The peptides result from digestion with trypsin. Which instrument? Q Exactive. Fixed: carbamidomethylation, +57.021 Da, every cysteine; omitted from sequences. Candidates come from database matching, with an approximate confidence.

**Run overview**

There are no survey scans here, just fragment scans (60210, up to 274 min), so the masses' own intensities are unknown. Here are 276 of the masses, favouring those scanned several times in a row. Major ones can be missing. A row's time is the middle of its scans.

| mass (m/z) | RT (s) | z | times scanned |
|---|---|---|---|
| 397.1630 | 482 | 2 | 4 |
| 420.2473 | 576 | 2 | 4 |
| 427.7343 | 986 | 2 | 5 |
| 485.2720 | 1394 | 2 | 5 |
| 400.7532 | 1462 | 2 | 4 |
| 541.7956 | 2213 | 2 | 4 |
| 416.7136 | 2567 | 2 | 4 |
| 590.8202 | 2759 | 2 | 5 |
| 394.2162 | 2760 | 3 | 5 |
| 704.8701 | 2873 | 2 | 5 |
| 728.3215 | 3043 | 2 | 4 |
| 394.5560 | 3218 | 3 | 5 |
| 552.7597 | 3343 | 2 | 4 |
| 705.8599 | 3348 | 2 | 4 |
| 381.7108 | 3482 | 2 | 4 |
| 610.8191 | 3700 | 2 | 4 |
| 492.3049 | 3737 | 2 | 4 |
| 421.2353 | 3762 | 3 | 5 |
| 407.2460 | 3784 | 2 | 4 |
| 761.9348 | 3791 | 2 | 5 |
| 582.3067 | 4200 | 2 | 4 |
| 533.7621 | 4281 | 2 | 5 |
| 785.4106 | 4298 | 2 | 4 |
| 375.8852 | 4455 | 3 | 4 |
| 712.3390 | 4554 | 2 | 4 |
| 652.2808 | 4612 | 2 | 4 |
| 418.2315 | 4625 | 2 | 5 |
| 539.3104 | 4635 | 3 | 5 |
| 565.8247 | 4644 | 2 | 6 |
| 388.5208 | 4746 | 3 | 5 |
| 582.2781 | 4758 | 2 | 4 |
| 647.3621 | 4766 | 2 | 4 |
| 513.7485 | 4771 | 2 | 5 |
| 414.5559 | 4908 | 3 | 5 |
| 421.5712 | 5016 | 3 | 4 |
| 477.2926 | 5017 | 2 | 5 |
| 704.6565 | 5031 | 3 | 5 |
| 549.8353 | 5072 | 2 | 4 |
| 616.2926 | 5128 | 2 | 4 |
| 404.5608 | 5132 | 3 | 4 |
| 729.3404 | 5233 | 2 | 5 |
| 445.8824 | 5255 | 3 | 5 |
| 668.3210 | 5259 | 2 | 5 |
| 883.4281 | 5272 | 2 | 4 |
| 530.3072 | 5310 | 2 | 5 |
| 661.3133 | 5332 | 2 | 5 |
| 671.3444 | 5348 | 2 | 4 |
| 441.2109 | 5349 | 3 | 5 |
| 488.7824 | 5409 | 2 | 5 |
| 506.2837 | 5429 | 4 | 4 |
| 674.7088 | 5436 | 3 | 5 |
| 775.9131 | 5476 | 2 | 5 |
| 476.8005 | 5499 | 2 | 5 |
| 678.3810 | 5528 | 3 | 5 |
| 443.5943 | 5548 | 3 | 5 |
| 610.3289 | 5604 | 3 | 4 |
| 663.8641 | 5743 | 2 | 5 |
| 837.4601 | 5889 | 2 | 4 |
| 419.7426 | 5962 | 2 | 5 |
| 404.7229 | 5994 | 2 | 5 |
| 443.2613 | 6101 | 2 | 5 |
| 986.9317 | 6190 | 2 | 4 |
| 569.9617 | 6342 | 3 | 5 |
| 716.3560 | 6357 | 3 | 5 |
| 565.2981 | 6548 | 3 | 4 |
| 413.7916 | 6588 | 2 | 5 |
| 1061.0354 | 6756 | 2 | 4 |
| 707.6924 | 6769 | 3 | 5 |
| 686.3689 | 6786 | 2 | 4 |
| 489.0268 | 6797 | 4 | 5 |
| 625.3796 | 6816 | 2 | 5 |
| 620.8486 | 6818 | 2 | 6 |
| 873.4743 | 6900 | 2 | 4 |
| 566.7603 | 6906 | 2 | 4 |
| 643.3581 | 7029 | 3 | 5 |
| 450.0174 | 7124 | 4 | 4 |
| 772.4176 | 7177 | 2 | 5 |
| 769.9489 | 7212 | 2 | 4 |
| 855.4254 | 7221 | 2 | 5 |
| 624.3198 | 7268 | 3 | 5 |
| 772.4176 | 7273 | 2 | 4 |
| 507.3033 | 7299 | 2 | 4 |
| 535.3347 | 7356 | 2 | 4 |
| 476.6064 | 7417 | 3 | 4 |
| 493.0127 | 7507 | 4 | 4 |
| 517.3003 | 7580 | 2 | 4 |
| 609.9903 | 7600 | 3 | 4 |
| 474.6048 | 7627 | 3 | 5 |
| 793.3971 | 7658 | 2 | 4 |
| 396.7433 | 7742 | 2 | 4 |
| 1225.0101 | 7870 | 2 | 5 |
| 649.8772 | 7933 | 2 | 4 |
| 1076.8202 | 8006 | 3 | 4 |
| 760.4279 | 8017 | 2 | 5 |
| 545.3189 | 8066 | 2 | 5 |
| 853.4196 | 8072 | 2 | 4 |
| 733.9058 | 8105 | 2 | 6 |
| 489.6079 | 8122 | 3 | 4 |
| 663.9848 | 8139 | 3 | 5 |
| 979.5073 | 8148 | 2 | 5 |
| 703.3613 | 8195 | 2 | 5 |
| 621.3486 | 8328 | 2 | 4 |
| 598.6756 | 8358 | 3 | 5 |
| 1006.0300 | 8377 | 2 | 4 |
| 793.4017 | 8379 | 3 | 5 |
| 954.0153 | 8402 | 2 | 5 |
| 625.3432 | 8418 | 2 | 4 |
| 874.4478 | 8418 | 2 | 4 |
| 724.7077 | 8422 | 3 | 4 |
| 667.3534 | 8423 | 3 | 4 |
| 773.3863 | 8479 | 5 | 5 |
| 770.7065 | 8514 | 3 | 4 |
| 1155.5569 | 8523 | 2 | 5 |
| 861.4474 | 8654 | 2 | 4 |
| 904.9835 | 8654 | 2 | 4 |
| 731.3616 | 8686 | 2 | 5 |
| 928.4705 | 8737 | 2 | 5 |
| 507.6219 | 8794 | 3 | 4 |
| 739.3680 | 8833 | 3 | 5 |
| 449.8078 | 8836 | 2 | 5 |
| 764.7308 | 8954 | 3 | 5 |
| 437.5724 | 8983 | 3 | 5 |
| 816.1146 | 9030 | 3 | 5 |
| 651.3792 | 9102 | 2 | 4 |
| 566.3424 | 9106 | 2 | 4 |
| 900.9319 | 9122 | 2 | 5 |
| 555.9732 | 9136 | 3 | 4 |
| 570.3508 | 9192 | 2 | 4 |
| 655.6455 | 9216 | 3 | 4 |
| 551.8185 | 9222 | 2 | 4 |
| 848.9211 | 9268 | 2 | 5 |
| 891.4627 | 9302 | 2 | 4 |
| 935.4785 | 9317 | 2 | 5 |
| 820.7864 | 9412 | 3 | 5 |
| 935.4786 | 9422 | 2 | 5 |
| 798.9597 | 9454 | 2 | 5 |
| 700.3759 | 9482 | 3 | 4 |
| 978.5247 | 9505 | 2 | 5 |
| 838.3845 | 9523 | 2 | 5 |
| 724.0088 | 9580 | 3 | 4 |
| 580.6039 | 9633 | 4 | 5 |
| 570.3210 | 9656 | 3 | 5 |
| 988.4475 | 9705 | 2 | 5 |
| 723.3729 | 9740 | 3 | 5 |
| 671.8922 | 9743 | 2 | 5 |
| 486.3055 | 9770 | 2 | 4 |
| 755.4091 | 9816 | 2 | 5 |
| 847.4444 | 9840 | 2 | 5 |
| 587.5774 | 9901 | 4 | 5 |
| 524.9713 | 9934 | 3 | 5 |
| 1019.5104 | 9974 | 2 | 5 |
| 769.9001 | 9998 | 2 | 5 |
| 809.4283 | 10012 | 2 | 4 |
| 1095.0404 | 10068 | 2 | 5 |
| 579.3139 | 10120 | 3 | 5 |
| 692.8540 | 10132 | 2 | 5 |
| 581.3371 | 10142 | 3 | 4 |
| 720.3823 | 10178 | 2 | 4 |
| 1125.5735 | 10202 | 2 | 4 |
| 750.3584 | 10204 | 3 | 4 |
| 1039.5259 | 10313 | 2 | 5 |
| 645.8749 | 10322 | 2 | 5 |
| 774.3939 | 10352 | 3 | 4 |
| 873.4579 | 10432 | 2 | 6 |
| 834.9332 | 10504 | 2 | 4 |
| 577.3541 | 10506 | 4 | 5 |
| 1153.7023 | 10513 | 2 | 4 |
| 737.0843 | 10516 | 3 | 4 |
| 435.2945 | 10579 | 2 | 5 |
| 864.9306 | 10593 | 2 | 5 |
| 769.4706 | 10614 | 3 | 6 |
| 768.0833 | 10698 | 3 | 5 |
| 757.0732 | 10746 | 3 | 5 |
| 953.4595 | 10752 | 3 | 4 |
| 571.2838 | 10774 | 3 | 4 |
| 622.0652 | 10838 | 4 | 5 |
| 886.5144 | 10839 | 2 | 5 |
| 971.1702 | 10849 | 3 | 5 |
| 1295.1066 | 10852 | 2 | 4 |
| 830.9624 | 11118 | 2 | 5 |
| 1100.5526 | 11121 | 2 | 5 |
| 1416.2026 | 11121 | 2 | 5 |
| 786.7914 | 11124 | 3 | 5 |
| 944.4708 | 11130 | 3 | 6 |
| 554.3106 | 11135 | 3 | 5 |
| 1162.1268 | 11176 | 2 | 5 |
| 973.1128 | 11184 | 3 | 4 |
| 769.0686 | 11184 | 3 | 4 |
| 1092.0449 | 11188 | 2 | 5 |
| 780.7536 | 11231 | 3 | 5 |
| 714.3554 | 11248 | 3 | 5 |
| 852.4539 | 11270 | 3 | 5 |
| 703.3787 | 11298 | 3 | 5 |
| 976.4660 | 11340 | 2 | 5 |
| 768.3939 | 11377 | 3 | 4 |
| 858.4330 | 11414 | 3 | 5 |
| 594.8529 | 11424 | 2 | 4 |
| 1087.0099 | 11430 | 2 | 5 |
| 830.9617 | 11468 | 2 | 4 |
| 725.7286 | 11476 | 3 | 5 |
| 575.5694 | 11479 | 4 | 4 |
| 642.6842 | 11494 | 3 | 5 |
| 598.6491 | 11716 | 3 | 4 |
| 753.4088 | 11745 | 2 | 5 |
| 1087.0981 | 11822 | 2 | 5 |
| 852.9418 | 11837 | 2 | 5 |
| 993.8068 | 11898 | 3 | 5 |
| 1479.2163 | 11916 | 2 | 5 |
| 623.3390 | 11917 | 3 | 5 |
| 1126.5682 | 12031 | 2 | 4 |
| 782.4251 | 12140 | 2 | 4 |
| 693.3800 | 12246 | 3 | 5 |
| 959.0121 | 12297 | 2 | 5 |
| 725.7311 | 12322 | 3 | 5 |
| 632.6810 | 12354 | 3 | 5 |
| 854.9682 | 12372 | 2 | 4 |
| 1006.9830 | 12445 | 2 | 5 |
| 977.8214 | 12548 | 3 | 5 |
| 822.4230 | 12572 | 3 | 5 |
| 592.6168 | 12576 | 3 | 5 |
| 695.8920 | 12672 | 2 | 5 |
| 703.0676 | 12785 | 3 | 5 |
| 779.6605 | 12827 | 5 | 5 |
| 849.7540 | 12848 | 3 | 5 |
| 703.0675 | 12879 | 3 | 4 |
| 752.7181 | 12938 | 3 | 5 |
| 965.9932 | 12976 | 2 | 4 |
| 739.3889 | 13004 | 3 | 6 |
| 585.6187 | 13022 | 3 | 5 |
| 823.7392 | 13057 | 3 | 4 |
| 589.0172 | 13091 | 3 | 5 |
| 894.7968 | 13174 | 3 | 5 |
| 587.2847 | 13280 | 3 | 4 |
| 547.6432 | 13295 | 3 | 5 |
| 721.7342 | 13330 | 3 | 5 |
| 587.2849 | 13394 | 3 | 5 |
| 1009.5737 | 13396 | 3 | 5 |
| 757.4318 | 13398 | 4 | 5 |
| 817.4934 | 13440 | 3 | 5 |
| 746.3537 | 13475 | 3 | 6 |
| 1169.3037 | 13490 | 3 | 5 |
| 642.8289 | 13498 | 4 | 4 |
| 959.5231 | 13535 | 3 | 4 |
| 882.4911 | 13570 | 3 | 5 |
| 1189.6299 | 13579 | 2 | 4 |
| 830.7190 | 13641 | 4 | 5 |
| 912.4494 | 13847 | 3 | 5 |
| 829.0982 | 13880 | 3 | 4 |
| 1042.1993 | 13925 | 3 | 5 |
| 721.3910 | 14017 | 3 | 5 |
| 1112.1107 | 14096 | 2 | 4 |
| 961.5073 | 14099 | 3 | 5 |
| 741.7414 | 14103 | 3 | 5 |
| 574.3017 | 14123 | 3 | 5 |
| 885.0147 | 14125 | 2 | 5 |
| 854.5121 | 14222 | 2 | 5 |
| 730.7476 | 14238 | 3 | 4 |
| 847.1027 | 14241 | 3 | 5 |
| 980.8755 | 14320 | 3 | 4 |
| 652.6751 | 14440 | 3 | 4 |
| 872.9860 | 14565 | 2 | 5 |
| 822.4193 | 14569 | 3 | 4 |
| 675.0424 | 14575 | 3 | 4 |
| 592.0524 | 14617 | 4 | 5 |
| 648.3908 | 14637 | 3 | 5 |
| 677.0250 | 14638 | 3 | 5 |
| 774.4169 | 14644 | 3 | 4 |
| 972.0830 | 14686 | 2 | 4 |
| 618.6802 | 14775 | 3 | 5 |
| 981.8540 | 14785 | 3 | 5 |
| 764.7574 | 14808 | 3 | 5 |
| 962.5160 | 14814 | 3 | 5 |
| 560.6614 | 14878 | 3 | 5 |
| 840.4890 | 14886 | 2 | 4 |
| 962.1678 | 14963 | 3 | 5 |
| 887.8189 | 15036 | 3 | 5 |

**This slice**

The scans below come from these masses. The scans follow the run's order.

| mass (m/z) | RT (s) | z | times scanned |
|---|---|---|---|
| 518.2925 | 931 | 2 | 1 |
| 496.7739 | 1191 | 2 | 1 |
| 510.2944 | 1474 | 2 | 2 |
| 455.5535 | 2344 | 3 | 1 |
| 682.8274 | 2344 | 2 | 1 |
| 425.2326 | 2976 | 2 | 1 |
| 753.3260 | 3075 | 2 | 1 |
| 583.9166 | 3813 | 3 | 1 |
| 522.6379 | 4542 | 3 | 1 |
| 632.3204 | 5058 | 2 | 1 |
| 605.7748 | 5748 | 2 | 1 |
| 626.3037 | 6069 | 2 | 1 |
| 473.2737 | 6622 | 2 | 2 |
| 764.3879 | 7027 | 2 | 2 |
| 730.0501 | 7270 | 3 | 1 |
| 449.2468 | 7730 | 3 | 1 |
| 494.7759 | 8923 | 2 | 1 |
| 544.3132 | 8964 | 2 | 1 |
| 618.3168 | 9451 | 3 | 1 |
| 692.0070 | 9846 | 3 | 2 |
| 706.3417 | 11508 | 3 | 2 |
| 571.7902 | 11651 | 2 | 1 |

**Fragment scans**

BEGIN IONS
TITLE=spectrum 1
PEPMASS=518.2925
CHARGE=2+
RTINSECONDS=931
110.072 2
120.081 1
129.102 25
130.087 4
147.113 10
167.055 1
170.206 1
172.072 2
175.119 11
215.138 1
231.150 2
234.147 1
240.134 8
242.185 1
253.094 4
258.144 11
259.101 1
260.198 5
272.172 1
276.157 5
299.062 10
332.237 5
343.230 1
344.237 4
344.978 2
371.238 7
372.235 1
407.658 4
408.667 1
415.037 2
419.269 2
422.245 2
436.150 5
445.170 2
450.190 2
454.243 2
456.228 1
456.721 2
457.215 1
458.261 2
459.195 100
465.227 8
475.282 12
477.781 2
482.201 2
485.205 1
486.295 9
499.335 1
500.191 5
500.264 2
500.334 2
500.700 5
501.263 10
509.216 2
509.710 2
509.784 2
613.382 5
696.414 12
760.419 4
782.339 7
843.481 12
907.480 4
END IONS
Ions assigned: y1 (175.119), y3 (371.238), y4 (499.335), y5 (613.382), y6 (760.419), y7 (907.480), y7^2 (454.243), y6-CH4SO (696.414), y7-CH4SO (843.481), y7-CH4SO^2 (422.245), p-CH4SO^2 (486.295), p-NH3^2 (509.784), imm F (120.081)
Leading candidate: KFM[+15.9949]NKPVR
Match confidence: 0.90

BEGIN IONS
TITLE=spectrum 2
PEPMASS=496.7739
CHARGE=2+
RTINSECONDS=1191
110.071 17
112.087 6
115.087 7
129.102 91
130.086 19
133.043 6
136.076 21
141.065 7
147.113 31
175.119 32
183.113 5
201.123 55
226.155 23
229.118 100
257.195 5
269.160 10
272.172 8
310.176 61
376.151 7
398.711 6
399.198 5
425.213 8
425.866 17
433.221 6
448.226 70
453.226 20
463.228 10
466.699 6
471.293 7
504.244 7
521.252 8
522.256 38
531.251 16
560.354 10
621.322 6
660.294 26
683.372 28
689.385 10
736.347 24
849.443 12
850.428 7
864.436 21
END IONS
Ions assigned: y1 (147.113), y2 (310.176), y4 (522.256), y5 (621.322), y6 (736.347), b2 (257.195), b4 (471.293), b6 (683.372), y1-H2O (129.102), y1-NH3 (130.086), y4-H2O (504.244), internal PDY (376.151), imm Y (136.076)
Leading candidate: KKDVPDYK
Match confidence: 0.99

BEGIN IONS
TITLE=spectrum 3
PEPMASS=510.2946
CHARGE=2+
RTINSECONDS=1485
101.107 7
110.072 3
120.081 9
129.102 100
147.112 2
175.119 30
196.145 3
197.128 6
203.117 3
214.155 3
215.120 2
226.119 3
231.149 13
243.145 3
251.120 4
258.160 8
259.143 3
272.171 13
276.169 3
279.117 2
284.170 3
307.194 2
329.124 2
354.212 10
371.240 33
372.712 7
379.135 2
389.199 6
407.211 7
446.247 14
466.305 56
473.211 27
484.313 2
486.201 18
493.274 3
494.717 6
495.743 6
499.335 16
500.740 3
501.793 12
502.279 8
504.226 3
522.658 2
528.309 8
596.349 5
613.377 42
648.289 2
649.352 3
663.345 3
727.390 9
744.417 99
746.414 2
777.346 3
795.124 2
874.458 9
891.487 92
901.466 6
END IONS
Relative to scan 1, the neutral mass is about 16.00 Da lighter. The peaks in common include that scan's y1, y3, y4 and y5. Shifted by that mass, divided by the ion's charge: scan 1's y6 to 744.417, y7 to 891.487, y7^2 to 446.247.
Ions assigned: y1 (175.119), y3 (371.240), y4 (499.335), y5 (613.377), y5^2 (307.194), y6 (744.417), y6^2 (372.712), y7 (891.487), y7^2 (446.247), b2 (276.169), b3 (407.211), b5 (649.352), y3-NH3 (354.212), y5-NH3 (596.349), y6-NH3 (727.390), y7-NH3 (874.458), b2-H2O (258.160), b2-NH3 (259.143), b3-H2O (389.199), b4-NH3 (504.226), a1 (101.107), internal PV (197.128), internal NK (243.145), internal FM-CO (251.120), internal FM (279.117), imm F (120.081)
Leading candidate: KFMNKPVR
Match confidence: 0.99

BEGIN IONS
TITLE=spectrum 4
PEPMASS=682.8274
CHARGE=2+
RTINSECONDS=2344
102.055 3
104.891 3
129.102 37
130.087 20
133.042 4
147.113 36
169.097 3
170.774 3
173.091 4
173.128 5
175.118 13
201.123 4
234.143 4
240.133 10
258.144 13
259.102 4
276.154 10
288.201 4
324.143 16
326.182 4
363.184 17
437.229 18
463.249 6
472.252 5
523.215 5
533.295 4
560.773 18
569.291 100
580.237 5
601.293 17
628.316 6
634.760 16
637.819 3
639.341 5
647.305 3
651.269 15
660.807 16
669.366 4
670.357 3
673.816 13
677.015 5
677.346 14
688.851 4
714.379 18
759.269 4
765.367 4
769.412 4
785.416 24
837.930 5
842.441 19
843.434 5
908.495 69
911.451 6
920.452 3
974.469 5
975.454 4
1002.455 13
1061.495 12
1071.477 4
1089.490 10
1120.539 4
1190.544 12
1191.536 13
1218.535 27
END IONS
Ions assigned: y1 (147.113), y2 (276.154), y3 (363.184), y4 (523.215), y5 (580.237), y6 (651.269), b2 (201.123), b4 (472.252), b5 (601.293), b6 (714.379), b7 (785.416), b8 (842.441), b9 (1002.455), b10 (1089.490), b11 (1218.535), y1-H2O (129.102), y1-NH3 (130.087), y2-H2O (258.144), b10-H2O (1071.477), a2 (173.128), a9 (974.469), a10 (1061.495), a11 (1190.544), p-H2O^2 (673.816), imm E (102.055), imm C(cam) (133.042)
Leading candidate: TVRDELAGCSEK
Match confidence: 0.99

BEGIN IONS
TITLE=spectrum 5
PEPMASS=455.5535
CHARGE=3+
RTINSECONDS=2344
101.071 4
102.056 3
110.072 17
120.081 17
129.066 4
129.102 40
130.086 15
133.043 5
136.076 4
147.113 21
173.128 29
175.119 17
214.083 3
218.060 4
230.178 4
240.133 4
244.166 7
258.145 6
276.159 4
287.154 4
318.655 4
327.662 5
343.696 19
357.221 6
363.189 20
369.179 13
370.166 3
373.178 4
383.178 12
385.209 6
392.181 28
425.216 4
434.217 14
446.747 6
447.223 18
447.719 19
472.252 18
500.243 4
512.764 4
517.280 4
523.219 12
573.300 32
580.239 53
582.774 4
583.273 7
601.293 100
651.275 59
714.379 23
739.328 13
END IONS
The same neutral mass as scan 4, at another charge and at about the same time. The peaks in common include that scan's b5, b6, y1, y2, y3, y4, y5 and y6.
Ions assigned: y1 (147.113), y2 (276.159), y3 (363.189), y4 (523.219), y5 (580.239), y6 (651.275), y10^2 (582.774), b3 (357.221), b4 (472.252), b5 (601.293), b6 (714.379), y1-H2O (129.102), y1-NH3 (130.086), y2-H2O (258.145), a2 (173.128), a5 (573.300), internal AG-CO (101.071), internal AG (129.066), internal GC (218.060), internal VRDE (500.243), imm E (102.056), imm C(cam) (133.043)
Leading candidate: TVRDELAGCSEK
Match confidence: 0.99

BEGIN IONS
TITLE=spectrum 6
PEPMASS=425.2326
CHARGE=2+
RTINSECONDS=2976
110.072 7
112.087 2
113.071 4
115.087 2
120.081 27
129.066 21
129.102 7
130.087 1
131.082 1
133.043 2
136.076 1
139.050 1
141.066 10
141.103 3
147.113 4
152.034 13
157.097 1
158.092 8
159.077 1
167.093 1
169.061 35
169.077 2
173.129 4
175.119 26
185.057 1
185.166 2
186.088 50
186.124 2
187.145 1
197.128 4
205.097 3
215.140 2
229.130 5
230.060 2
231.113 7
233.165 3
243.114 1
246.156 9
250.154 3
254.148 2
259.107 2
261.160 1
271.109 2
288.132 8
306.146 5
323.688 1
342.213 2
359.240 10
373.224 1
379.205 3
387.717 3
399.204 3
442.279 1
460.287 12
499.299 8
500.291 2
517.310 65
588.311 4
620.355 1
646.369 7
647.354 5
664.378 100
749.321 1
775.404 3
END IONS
Ions assigned: y1 (175.119), y2 (246.156), y3 (359.240), y4 (460.287), y5 (517.310), y6 (664.378), b2 (186.088), y2-NH3 (229.130), y3-NH3 (342.213), y4-H2O (442.279), y5-H2O (499.299), y5-H2O^2 (250.154), y6-H2O (646.369), y6-NH3 (647.354), y6-H2O^2 (323.688), y7-NH3 (775.404), y7-H2O^2 (387.717), b2-NH3 (169.061), a2 (158.092), internal GT-CO (131.082), internal GT-H2O (141.066), internal GT (159.077), internal TL-CO (187.145), internal TL-H2O (197.128), internal FG (205.097), internal TL (215.140), internal FGT-H2O (288.132), internal FGT (306.146), imm R-NH3 (112.087), imm F (120.081)
Leading candidate: GQFGTLAR
Match confidence: 0.95

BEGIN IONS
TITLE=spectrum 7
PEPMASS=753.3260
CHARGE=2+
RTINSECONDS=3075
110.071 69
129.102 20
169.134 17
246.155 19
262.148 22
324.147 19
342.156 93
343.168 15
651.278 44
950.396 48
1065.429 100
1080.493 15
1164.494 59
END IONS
Ions assigned: y2 (246.155), y9 (950.396), y10 (1065.429), y11 (1164.494), y12^2 (651.278), b3 (342.156), b3-H2O (324.147), imm H (110.071)
Leading candidate: GFHVDGCEASAEAR
Match confidence: 0.90

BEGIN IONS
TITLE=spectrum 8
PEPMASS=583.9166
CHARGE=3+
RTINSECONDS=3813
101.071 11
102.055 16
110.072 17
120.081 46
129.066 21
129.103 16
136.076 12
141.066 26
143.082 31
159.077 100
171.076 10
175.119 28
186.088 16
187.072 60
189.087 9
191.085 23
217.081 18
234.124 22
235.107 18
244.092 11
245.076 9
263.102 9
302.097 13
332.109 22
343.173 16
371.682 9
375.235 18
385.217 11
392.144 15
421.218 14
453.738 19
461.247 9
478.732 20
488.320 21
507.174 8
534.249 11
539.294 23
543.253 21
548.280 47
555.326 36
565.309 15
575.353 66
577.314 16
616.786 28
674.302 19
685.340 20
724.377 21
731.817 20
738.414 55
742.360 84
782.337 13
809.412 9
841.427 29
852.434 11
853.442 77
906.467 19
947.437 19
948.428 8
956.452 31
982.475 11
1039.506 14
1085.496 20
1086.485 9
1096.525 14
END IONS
Ions assigned: y1 (175.119), y8 (841.427), y8^2 (421.218), y9 (956.452), y9^2 (478.732), y10 (1085.496), y10^2 (543.253), y11^2 (616.786), y12^2 (674.302), y13^2 (731.817), y14^2 (782.337), b2 (187.072), y3-H2O (343.173), y10-H2O^2 (534.249), a2 (159.077), internal DAG (244.092), internal TDD (332.109), internal DFE (392.144), internal DDFE (507.174), imm E (102.055), imm H (110.072), imm F (120.081)
Leading candidate: DATDDFEDAGHSKDAR
Match confidence: 0.99

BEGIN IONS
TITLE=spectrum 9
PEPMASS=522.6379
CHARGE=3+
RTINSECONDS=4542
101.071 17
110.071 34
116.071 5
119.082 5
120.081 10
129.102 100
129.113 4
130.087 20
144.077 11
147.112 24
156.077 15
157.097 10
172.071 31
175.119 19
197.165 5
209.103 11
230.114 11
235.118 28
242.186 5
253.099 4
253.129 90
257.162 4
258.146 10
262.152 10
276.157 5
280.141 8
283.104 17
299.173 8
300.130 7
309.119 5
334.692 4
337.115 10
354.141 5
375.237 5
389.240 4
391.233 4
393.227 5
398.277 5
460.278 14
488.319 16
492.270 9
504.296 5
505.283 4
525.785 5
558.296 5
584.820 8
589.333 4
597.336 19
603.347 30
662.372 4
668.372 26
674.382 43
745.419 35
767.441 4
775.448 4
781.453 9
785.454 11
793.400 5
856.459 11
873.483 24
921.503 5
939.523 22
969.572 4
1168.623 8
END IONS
Ions assigned: y1 (147.112), y2 (276.157), y3 (389.240), y4 (460.278), y5 (597.336), y5^2 (299.173), y6 (668.372), y6^2 (334.692), y7 (781.453), y7^2 (391.233), y9 (939.523), y11 (1168.623), y11^2 (584.820), b2 (242.186), b4 (398.277), b8 (785.454), b8^2 (393.227), b10 (969.572), b12^2 (589.333), y1-H2O (129.102), y1-NH3 (130.087), y2-H2O (258.146), y10-NH3^2 (525.785), b8-H2O (767.441), internal AHA (280.141), imm Q (101.071), imm H (110.071)
Leading candidate: KLGVTQGTIAHALEK
Match confidence: 0.99

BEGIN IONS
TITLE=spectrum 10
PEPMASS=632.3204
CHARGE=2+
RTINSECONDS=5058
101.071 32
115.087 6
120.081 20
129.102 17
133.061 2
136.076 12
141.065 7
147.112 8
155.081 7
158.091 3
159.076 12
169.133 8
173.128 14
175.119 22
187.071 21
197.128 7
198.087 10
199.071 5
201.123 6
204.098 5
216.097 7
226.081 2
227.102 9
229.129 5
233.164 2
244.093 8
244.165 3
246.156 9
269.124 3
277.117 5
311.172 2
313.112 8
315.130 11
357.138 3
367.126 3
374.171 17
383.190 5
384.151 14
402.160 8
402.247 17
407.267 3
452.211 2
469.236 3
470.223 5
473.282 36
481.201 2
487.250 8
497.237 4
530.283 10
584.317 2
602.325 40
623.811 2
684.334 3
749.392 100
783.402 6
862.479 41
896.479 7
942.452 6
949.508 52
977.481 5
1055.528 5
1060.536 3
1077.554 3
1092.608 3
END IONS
Ions assigned: y1 (175.119), y2 (246.156), y4 (402.247), y5 (473.282), y6 (602.325), y7 (749.392), y8 (862.479), y9 (949.508), b2 (187.071), b3 (315.130), b4 (402.160), y1-NH3 (158.091), y2-NH3 (229.129), y6-H2O (584.317), y10-NH3 (1060.536), y10-H2O^2 (530.283), b4-H2O (384.151), b5-H2O (497.237), a2 (159.076), p-NH3^2 (623.811), internal SL-CO (173.128), internal QS-H2O (198.087), internal SL (201.123), internal QS (216.097), internal DQ (244.093), internal FE (277.117), imm Q (101.071), imm F (120.081)
Leading candidate: ADQSLFEAGVAR
Match confidence: 0.99

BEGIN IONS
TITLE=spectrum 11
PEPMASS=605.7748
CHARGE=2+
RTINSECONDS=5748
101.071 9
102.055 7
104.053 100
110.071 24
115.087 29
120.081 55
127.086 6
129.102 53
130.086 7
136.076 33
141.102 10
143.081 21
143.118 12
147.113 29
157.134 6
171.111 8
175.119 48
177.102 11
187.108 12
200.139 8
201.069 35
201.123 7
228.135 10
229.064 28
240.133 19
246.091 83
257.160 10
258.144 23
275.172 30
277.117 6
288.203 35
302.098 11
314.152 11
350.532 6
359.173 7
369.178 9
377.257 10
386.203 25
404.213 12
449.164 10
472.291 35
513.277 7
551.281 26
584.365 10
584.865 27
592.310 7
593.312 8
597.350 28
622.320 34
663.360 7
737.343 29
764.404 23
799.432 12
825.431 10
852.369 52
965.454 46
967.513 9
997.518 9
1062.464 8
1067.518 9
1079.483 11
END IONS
Ions assigned: y1 (147.113), y2 (275.172), y3 (404.213), y4 (551.281), y5 (622.320), y6 (737.343), y6^2 (369.178), y7 (852.369), y8 (965.454), y9 (1079.483), b2 (246.091), b3 (359.173), y1-H2O (129.102), y1-NH3 (130.086), y2-H2O (257.160), y2-NH3 (258.144), y3-H2O (386.203), y9-NH3 (1062.464), b2-NH3 (229.064), internal NL-CO (200.139), internal NL (228.135), internal FE (277.117), internal DDA (302.098), internal DDAF (449.164), imm Q (101.071), imm E (102.055), imm M (104.053), imm F (120.081)
Leading candidate: MNLDDAFEQK
Match confidence: 0.99

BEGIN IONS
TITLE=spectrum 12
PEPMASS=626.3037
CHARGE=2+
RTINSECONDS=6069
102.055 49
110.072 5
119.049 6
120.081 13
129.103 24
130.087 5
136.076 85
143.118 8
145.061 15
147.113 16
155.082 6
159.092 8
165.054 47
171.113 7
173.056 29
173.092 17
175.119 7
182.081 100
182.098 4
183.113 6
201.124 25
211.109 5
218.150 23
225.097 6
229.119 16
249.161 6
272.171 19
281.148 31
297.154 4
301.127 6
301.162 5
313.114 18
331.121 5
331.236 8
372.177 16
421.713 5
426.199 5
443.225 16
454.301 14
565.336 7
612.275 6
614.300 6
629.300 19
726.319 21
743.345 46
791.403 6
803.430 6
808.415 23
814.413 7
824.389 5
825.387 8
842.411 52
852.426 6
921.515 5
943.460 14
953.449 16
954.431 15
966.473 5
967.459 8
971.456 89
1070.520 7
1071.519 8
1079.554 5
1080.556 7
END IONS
Ions assigned: y1 (182.081), y2 (281.148), b4 (443.225), b5 (629.300), b6 (743.345), b6^2 (372.177), b7 (842.411), b7^2 (421.713), b8 (971.456), b9 (1070.520), b3-H2O (297.154), b4-NH3 (426.199), b5-NH3 (612.275), b6-NH3 (726.319), b7-H2O (824.389), b7-NH3 (825.387), b8-H2O (953.449), b8-NH3 (954.431), a7 (814.413), a8 (943.460), internal VE-CO (201.124), internal VE-H2O (211.109), internal VE (229.119), internal WN (301.127), imm E (102.055), imm Y (136.076), imm W (159.092), b9 isotope (1071.519)
Leading candidate: KGEQWNVEVY
Match confidence: 0.99

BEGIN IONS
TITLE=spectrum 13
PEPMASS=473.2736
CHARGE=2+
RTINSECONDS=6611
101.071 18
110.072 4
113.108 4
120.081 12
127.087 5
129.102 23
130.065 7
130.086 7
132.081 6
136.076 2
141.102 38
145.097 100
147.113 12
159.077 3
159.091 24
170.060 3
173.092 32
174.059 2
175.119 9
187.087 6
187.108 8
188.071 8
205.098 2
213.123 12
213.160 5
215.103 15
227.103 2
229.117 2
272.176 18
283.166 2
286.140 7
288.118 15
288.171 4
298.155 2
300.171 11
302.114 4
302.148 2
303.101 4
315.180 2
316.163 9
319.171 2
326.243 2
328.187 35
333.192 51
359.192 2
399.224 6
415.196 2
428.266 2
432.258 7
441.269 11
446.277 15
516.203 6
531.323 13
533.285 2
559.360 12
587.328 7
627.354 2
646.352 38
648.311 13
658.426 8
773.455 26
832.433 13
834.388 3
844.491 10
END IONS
Ions assigned: y1 (147.113), y2 (333.192), y3 (446.277), y4 (559.360), y5 (658.426), y6 (773.455), y7 (844.491), b2 (173.092), b3 (288.118), y1-H2O (129.102), y1-NH3 (130.086), y2-H2O (315.180), y2-NH3 (316.163), y3-H2O (428.266), a2 (145.097), internal DV-CO (187.108), internal VL (213.160), internal DV (215.103), internal LW-CO (272.176), internal ADV (286.140), internal LW (300.171), internal VLL (326.243), internal DVL (328.187), internal ADVL (399.224), internal DVLL (441.269), imm W (159.091)
Leading candidate: TADVLLWK
Match confidence: 0.99

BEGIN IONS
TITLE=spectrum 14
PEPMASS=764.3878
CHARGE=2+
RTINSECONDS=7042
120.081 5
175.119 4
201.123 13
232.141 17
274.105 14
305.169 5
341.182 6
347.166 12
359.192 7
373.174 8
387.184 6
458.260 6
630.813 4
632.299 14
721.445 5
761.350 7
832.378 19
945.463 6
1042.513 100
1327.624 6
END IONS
Ions assigned: y1 (175.119), y2 (232.141), y3 (347.166), y6 (632.299), y7 (761.350), y8 (832.378), y9 (945.463), y10 (1042.513), b2 (201.123), b4 (373.174), internal TDG (274.105), internal TDGL (387.184)
Leading candidate: VTDGLPLAEGLDDGR
Match confidence: 0.99

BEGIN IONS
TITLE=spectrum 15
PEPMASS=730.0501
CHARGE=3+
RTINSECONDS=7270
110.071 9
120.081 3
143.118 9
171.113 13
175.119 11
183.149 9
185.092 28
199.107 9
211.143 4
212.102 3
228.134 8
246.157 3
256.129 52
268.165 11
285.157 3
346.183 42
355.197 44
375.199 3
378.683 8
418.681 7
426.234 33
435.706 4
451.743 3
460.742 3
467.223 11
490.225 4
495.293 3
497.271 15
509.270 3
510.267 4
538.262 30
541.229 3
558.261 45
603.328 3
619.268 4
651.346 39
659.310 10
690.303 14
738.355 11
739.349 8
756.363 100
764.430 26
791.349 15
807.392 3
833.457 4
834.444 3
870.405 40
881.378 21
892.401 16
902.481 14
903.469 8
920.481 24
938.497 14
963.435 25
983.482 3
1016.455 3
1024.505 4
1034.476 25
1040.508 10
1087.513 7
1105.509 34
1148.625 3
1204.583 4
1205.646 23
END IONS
Ions assigned: y1 (175.119), y3 (346.183), y5 (558.261), y6 (659.310), y7 (756.363), y7^2 (378.683), y8 (870.405), y8^2 (435.706), y9 (983.482), y10 (1040.508), b4 (467.223), b5 (538.262), b6 (651.346), b7 (764.430), b8^2 (426.234), b9 (938.497), b11 (1148.625), b12 (1205.646), b12^2 (603.328), y7-H2O (738.355), b8-H2O (833.457), b9-H2O (920.481), b9-H2O^2 (460.742), b10-H2O^2 (509.270), a5 (510.267), internal LG-CO (143.118), internal LG (171.113), internal PL-CO (183.149), internal SP (185.092), internal PT (199.107), internal PL (211.143), internal NP (212.102), internal IN (228.134), internal PLG (268.165), internal GIN (285.157), internal SPLG (355.197), internal PLGIN (495.293), imm H (110.071)
Leading candidate: SIEHAIISSPLGINPTPDGNR
Match confidence: 0.99

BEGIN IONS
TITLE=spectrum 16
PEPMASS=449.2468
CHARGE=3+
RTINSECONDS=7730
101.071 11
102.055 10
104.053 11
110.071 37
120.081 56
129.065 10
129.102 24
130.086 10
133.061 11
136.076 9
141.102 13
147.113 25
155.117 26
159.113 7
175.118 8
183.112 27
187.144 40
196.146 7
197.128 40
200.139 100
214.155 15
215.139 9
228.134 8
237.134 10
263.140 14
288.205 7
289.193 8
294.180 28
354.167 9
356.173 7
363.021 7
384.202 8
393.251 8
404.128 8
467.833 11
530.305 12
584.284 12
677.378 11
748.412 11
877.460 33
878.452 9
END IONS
Ions assigned: y1 (147.113), y2 (294.180), y3 (393.251), y3^2 (197.128), y4 (530.305), y5 (677.378), y6 (748.412), y7 (877.460), b2 (228.134), y1-H2O (129.102), y1-NH3 (130.086), a2 (200.139), internal HV (237.134), internal AFH (356.173), internal FHV (384.202), imm Q (101.071), imm E (102.055), imm H (110.071), imm F (120.081)
Leading candidate: NIQIEAFHVFK
Match confidence: 0.99

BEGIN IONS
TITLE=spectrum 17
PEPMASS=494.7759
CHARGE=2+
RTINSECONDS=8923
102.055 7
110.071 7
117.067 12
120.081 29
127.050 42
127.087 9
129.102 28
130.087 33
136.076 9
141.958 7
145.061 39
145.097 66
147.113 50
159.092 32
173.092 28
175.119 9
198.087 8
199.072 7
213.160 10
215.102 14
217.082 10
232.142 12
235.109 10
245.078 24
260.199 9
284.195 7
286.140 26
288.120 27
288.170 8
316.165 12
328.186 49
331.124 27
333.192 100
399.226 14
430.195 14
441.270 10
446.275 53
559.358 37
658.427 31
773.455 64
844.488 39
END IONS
Relative to scan 13, this peptide measures about 43.00 Da heavier. The peaks in common include that scan's y1, y2, y3, y4, y5, y6 and y7. Moved by the same mass: that scan's b3 to 331.124.
Ions assigned: y1 (147.113), y2 (333.192), y3 (446.275), y4 (559.358), y5 (658.427), y6 (773.455), y7 (844.488), b1 (145.061), b3 (331.124), b4 (430.195), y1-H2O (129.102), y1-NH3 (130.087), y2-NH3 (316.165), b2-H2O (198.087), a1 (117.067), internal VL (213.160), internal DV (215.102), internal ADV (286.140), internal DVL (328.186), internal ADVL (399.226), internal DVLL (441.270), imm W (159.092)
Leading candidate: [+43.0058]-TADVLLWK
Match confidence: 0.90

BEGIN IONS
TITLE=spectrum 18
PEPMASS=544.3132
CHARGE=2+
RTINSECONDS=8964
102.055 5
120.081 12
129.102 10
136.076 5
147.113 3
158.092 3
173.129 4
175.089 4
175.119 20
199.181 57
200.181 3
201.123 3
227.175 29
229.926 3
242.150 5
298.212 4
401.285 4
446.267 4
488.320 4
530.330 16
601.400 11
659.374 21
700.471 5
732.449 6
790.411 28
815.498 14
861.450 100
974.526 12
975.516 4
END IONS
Ions assigned: y1 (175.119), y3 (401.285), y4 (530.330), y5 (659.374), y6 (790.411), y7 (861.450), y8 (974.526), b2 (227.175), b3 (298.212), y1-NH3 (158.092), a2 (199.181), imm E (102.055), a2 isotope (200.181)
Leading candidate: LLAMEELLR
Match confidence: 0.99

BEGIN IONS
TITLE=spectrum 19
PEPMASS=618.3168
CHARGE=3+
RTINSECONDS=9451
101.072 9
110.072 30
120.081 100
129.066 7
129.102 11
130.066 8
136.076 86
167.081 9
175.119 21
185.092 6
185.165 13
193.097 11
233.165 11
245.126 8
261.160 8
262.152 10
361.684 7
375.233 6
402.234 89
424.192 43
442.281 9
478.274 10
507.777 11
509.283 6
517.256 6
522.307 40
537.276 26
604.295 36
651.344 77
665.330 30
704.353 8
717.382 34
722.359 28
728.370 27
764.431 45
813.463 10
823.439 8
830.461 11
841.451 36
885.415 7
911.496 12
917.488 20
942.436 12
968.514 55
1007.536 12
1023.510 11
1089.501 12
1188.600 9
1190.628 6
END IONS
Ions assigned: -
Leading candidate: unassigned
Part of the spectrum fits: FSVHSLGLPSLLSDPSAK (3+, m/z 619.00): y4 (402.234), y6 (604.295), y7 (717.382), b7 (728.370), y8 (830.461), y9 (917.488)

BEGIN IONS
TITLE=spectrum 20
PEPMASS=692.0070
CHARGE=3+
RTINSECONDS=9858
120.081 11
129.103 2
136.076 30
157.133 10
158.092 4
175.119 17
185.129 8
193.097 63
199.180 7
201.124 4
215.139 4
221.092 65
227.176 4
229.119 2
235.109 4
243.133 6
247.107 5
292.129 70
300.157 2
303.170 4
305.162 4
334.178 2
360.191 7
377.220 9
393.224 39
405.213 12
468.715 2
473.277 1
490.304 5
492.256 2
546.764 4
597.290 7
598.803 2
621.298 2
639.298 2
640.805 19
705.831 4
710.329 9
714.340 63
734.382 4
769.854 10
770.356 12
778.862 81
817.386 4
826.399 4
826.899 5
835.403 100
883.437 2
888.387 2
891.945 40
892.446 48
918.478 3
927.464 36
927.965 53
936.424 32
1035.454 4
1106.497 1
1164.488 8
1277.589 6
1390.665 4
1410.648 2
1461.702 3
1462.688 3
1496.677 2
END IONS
Ions assigned: y1 (175.119), y3 (393.224), y5 (639.298), y6 (710.329), y8 (936.424), y8^2 (468.715), y9^2 (546.764), y10^2 (597.290), y11^2 (640.805), y12^2 (714.340), y13^2 (778.862), y14^2 (835.403), y15^2 (891.945), y16^2 (927.464), b2 (221.092), b3 (292.129), b4 (405.213), y1-NH3 (158.092), y2-NH3 (305.162), y12-NH3 (1410.648), y12-NH3^2 (705.831), y13-H2O^2 (769.854), y14-H2O^2 (826.399), y15-NH3^2 (883.437), a2 (193.097), a4 (377.220), internal AL-CO (157.133), internal AL (185.129), internal LL-CO (199.180), internal LE-CO (215.139), internal LL (227.176), internal YA (235.109), internal LE (243.133), internal FSTR (492.256), imm F (120.081), imm Y (136.076), y13-H2O^2 isotope (770.356), y14-H2O^2 isotope (826.899), y15^2 isotope (892.446), y16^2 isotope (927.965)
Leading candidate: GYALLEFSTRPEAMDAFR
Match confidence: 0.99

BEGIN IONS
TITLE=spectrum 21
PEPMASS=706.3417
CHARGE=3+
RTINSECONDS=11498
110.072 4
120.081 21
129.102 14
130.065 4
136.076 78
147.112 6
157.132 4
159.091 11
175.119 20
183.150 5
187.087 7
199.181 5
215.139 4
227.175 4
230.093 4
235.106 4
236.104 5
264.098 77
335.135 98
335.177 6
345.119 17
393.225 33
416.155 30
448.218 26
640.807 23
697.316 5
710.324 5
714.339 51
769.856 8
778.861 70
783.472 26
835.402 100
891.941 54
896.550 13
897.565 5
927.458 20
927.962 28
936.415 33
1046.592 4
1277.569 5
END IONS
Against scan 20, the neutral mass is about 43.00 Da heavier. Recurring here: scan 20's y6, y8, y11^2, y12^2, y13^2, y14^2, y15^2 and y16^2. Moved by the same mass: scan 20's b2 to 264.098, b3 to 335.135, b4 to 448.218.
Ions assigned: y1 (175.119), y3 (393.225), y6 (710.324), y8 (936.415), y11^2 (640.807), y12^2 (714.339), y13^2 (778.861), y14^2 (835.402), y15^2 (891.941), y16^2 (927.458), b2 (264.098), b3 (335.135), b4 (448.218), y13-H2O^2 (769.856), a2 (236.104), internal LL-CO (199.181), internal LL (227.175), internal YA (235.106), imm F (120.081), imm Y (136.076), y16^2 isotope (927.962)
Leading candidate: [+43.0058]-GYALLEFSTRPEAMDAFR
Match confidence: 0.85

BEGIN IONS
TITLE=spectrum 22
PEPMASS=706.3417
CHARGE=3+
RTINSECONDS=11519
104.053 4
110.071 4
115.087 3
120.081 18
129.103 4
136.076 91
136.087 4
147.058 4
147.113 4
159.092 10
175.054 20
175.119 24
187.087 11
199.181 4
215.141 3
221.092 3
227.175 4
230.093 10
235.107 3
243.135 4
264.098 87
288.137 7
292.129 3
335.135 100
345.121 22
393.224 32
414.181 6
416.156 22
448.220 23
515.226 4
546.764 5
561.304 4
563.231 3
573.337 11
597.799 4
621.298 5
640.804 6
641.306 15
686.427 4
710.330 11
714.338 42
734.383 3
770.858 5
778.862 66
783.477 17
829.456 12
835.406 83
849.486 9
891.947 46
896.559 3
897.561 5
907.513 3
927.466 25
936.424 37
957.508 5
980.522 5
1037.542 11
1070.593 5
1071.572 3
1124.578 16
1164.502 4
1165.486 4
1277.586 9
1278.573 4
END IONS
The same precursor as scan 21 and at about the same time. Shared peaks include that scan's y6, y8, y11^2, y12^2, y13^2, y14^2, y15^2 and y16^2.
Ions assigned: y1 (175.119), y3 (393.224), y6 (710.330), y8 (936.424), y9^2 (546.764), y11^2 (640.804), y12^2 (714.338), y13^2 (778.862), y14^2 (835.406), y15^2 (891.947), y16^2 (927.466), b2 (264.098), b3 (335.135), b4 (448.220), b5 (561.304), internal LL-CO (199.181), internal LE-CO (215.141), internal LL (227.175), internal YA (235.107), internal LE (243.135), imm M (104.053), imm F (120.081), imm Y (136.076)
Leading candidate: [+43.0058]-GYALLEFSTRPEAMDAFR
Match confidence: 0.85

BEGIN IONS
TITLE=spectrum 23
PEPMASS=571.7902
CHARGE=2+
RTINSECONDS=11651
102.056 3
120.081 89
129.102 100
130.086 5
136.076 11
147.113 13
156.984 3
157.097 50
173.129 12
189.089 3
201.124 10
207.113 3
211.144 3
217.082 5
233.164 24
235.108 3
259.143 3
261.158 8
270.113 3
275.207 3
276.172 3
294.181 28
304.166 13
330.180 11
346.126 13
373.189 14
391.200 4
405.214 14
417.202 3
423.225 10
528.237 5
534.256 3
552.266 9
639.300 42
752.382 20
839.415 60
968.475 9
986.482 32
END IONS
Ions assigned: y2 (304.166), y3 (391.200), y8 (986.482), b6 (752.382), b7 (839.415), b8 (968.475), y3-H2O (373.189), imm E (102.056), imm F (120.081)
Leading candidate: RFFGFPSER
Match confidence: 0.25

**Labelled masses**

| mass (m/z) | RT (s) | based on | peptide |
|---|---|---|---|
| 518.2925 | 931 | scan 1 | KFM[+15.9949]NKPVR |
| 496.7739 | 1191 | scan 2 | KKDVPDYK |
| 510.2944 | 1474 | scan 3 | KFMNKPVR |
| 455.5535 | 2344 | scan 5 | TVRDELAGCSEK |
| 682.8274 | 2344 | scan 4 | TVRDELAGCSEK |
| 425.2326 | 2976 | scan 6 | GQFGTLAR |
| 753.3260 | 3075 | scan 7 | GFHVDGCEASAEAR |
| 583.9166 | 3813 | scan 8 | DATDDFEDAGHSKDAR |
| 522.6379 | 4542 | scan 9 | KLGVTQGTIAHALEK |
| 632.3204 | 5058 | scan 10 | ADQSLFEAGVAR |
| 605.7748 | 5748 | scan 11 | MNLDDAFEQK |
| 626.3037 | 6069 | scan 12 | KGEQWNVEVY |
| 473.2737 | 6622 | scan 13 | TADVLLWK |
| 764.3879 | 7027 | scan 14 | VTDGLPLAEGLDDGR |
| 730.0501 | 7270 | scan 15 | SIEHAIISSPLGINPTPDGNR |
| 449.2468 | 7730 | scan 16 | NIQIEAFHVFK |
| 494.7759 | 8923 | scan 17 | [+43.0058]-TADVLLWK |
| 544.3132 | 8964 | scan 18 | LLAMEELLR |
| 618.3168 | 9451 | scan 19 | unknown |
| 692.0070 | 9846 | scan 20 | GYALLEFSTRPEAMDAFR |
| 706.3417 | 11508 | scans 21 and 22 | [+43.0058]-GYALLEFSTRPEAMDAFR |
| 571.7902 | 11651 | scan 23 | RFFGFPSER (only a guess) |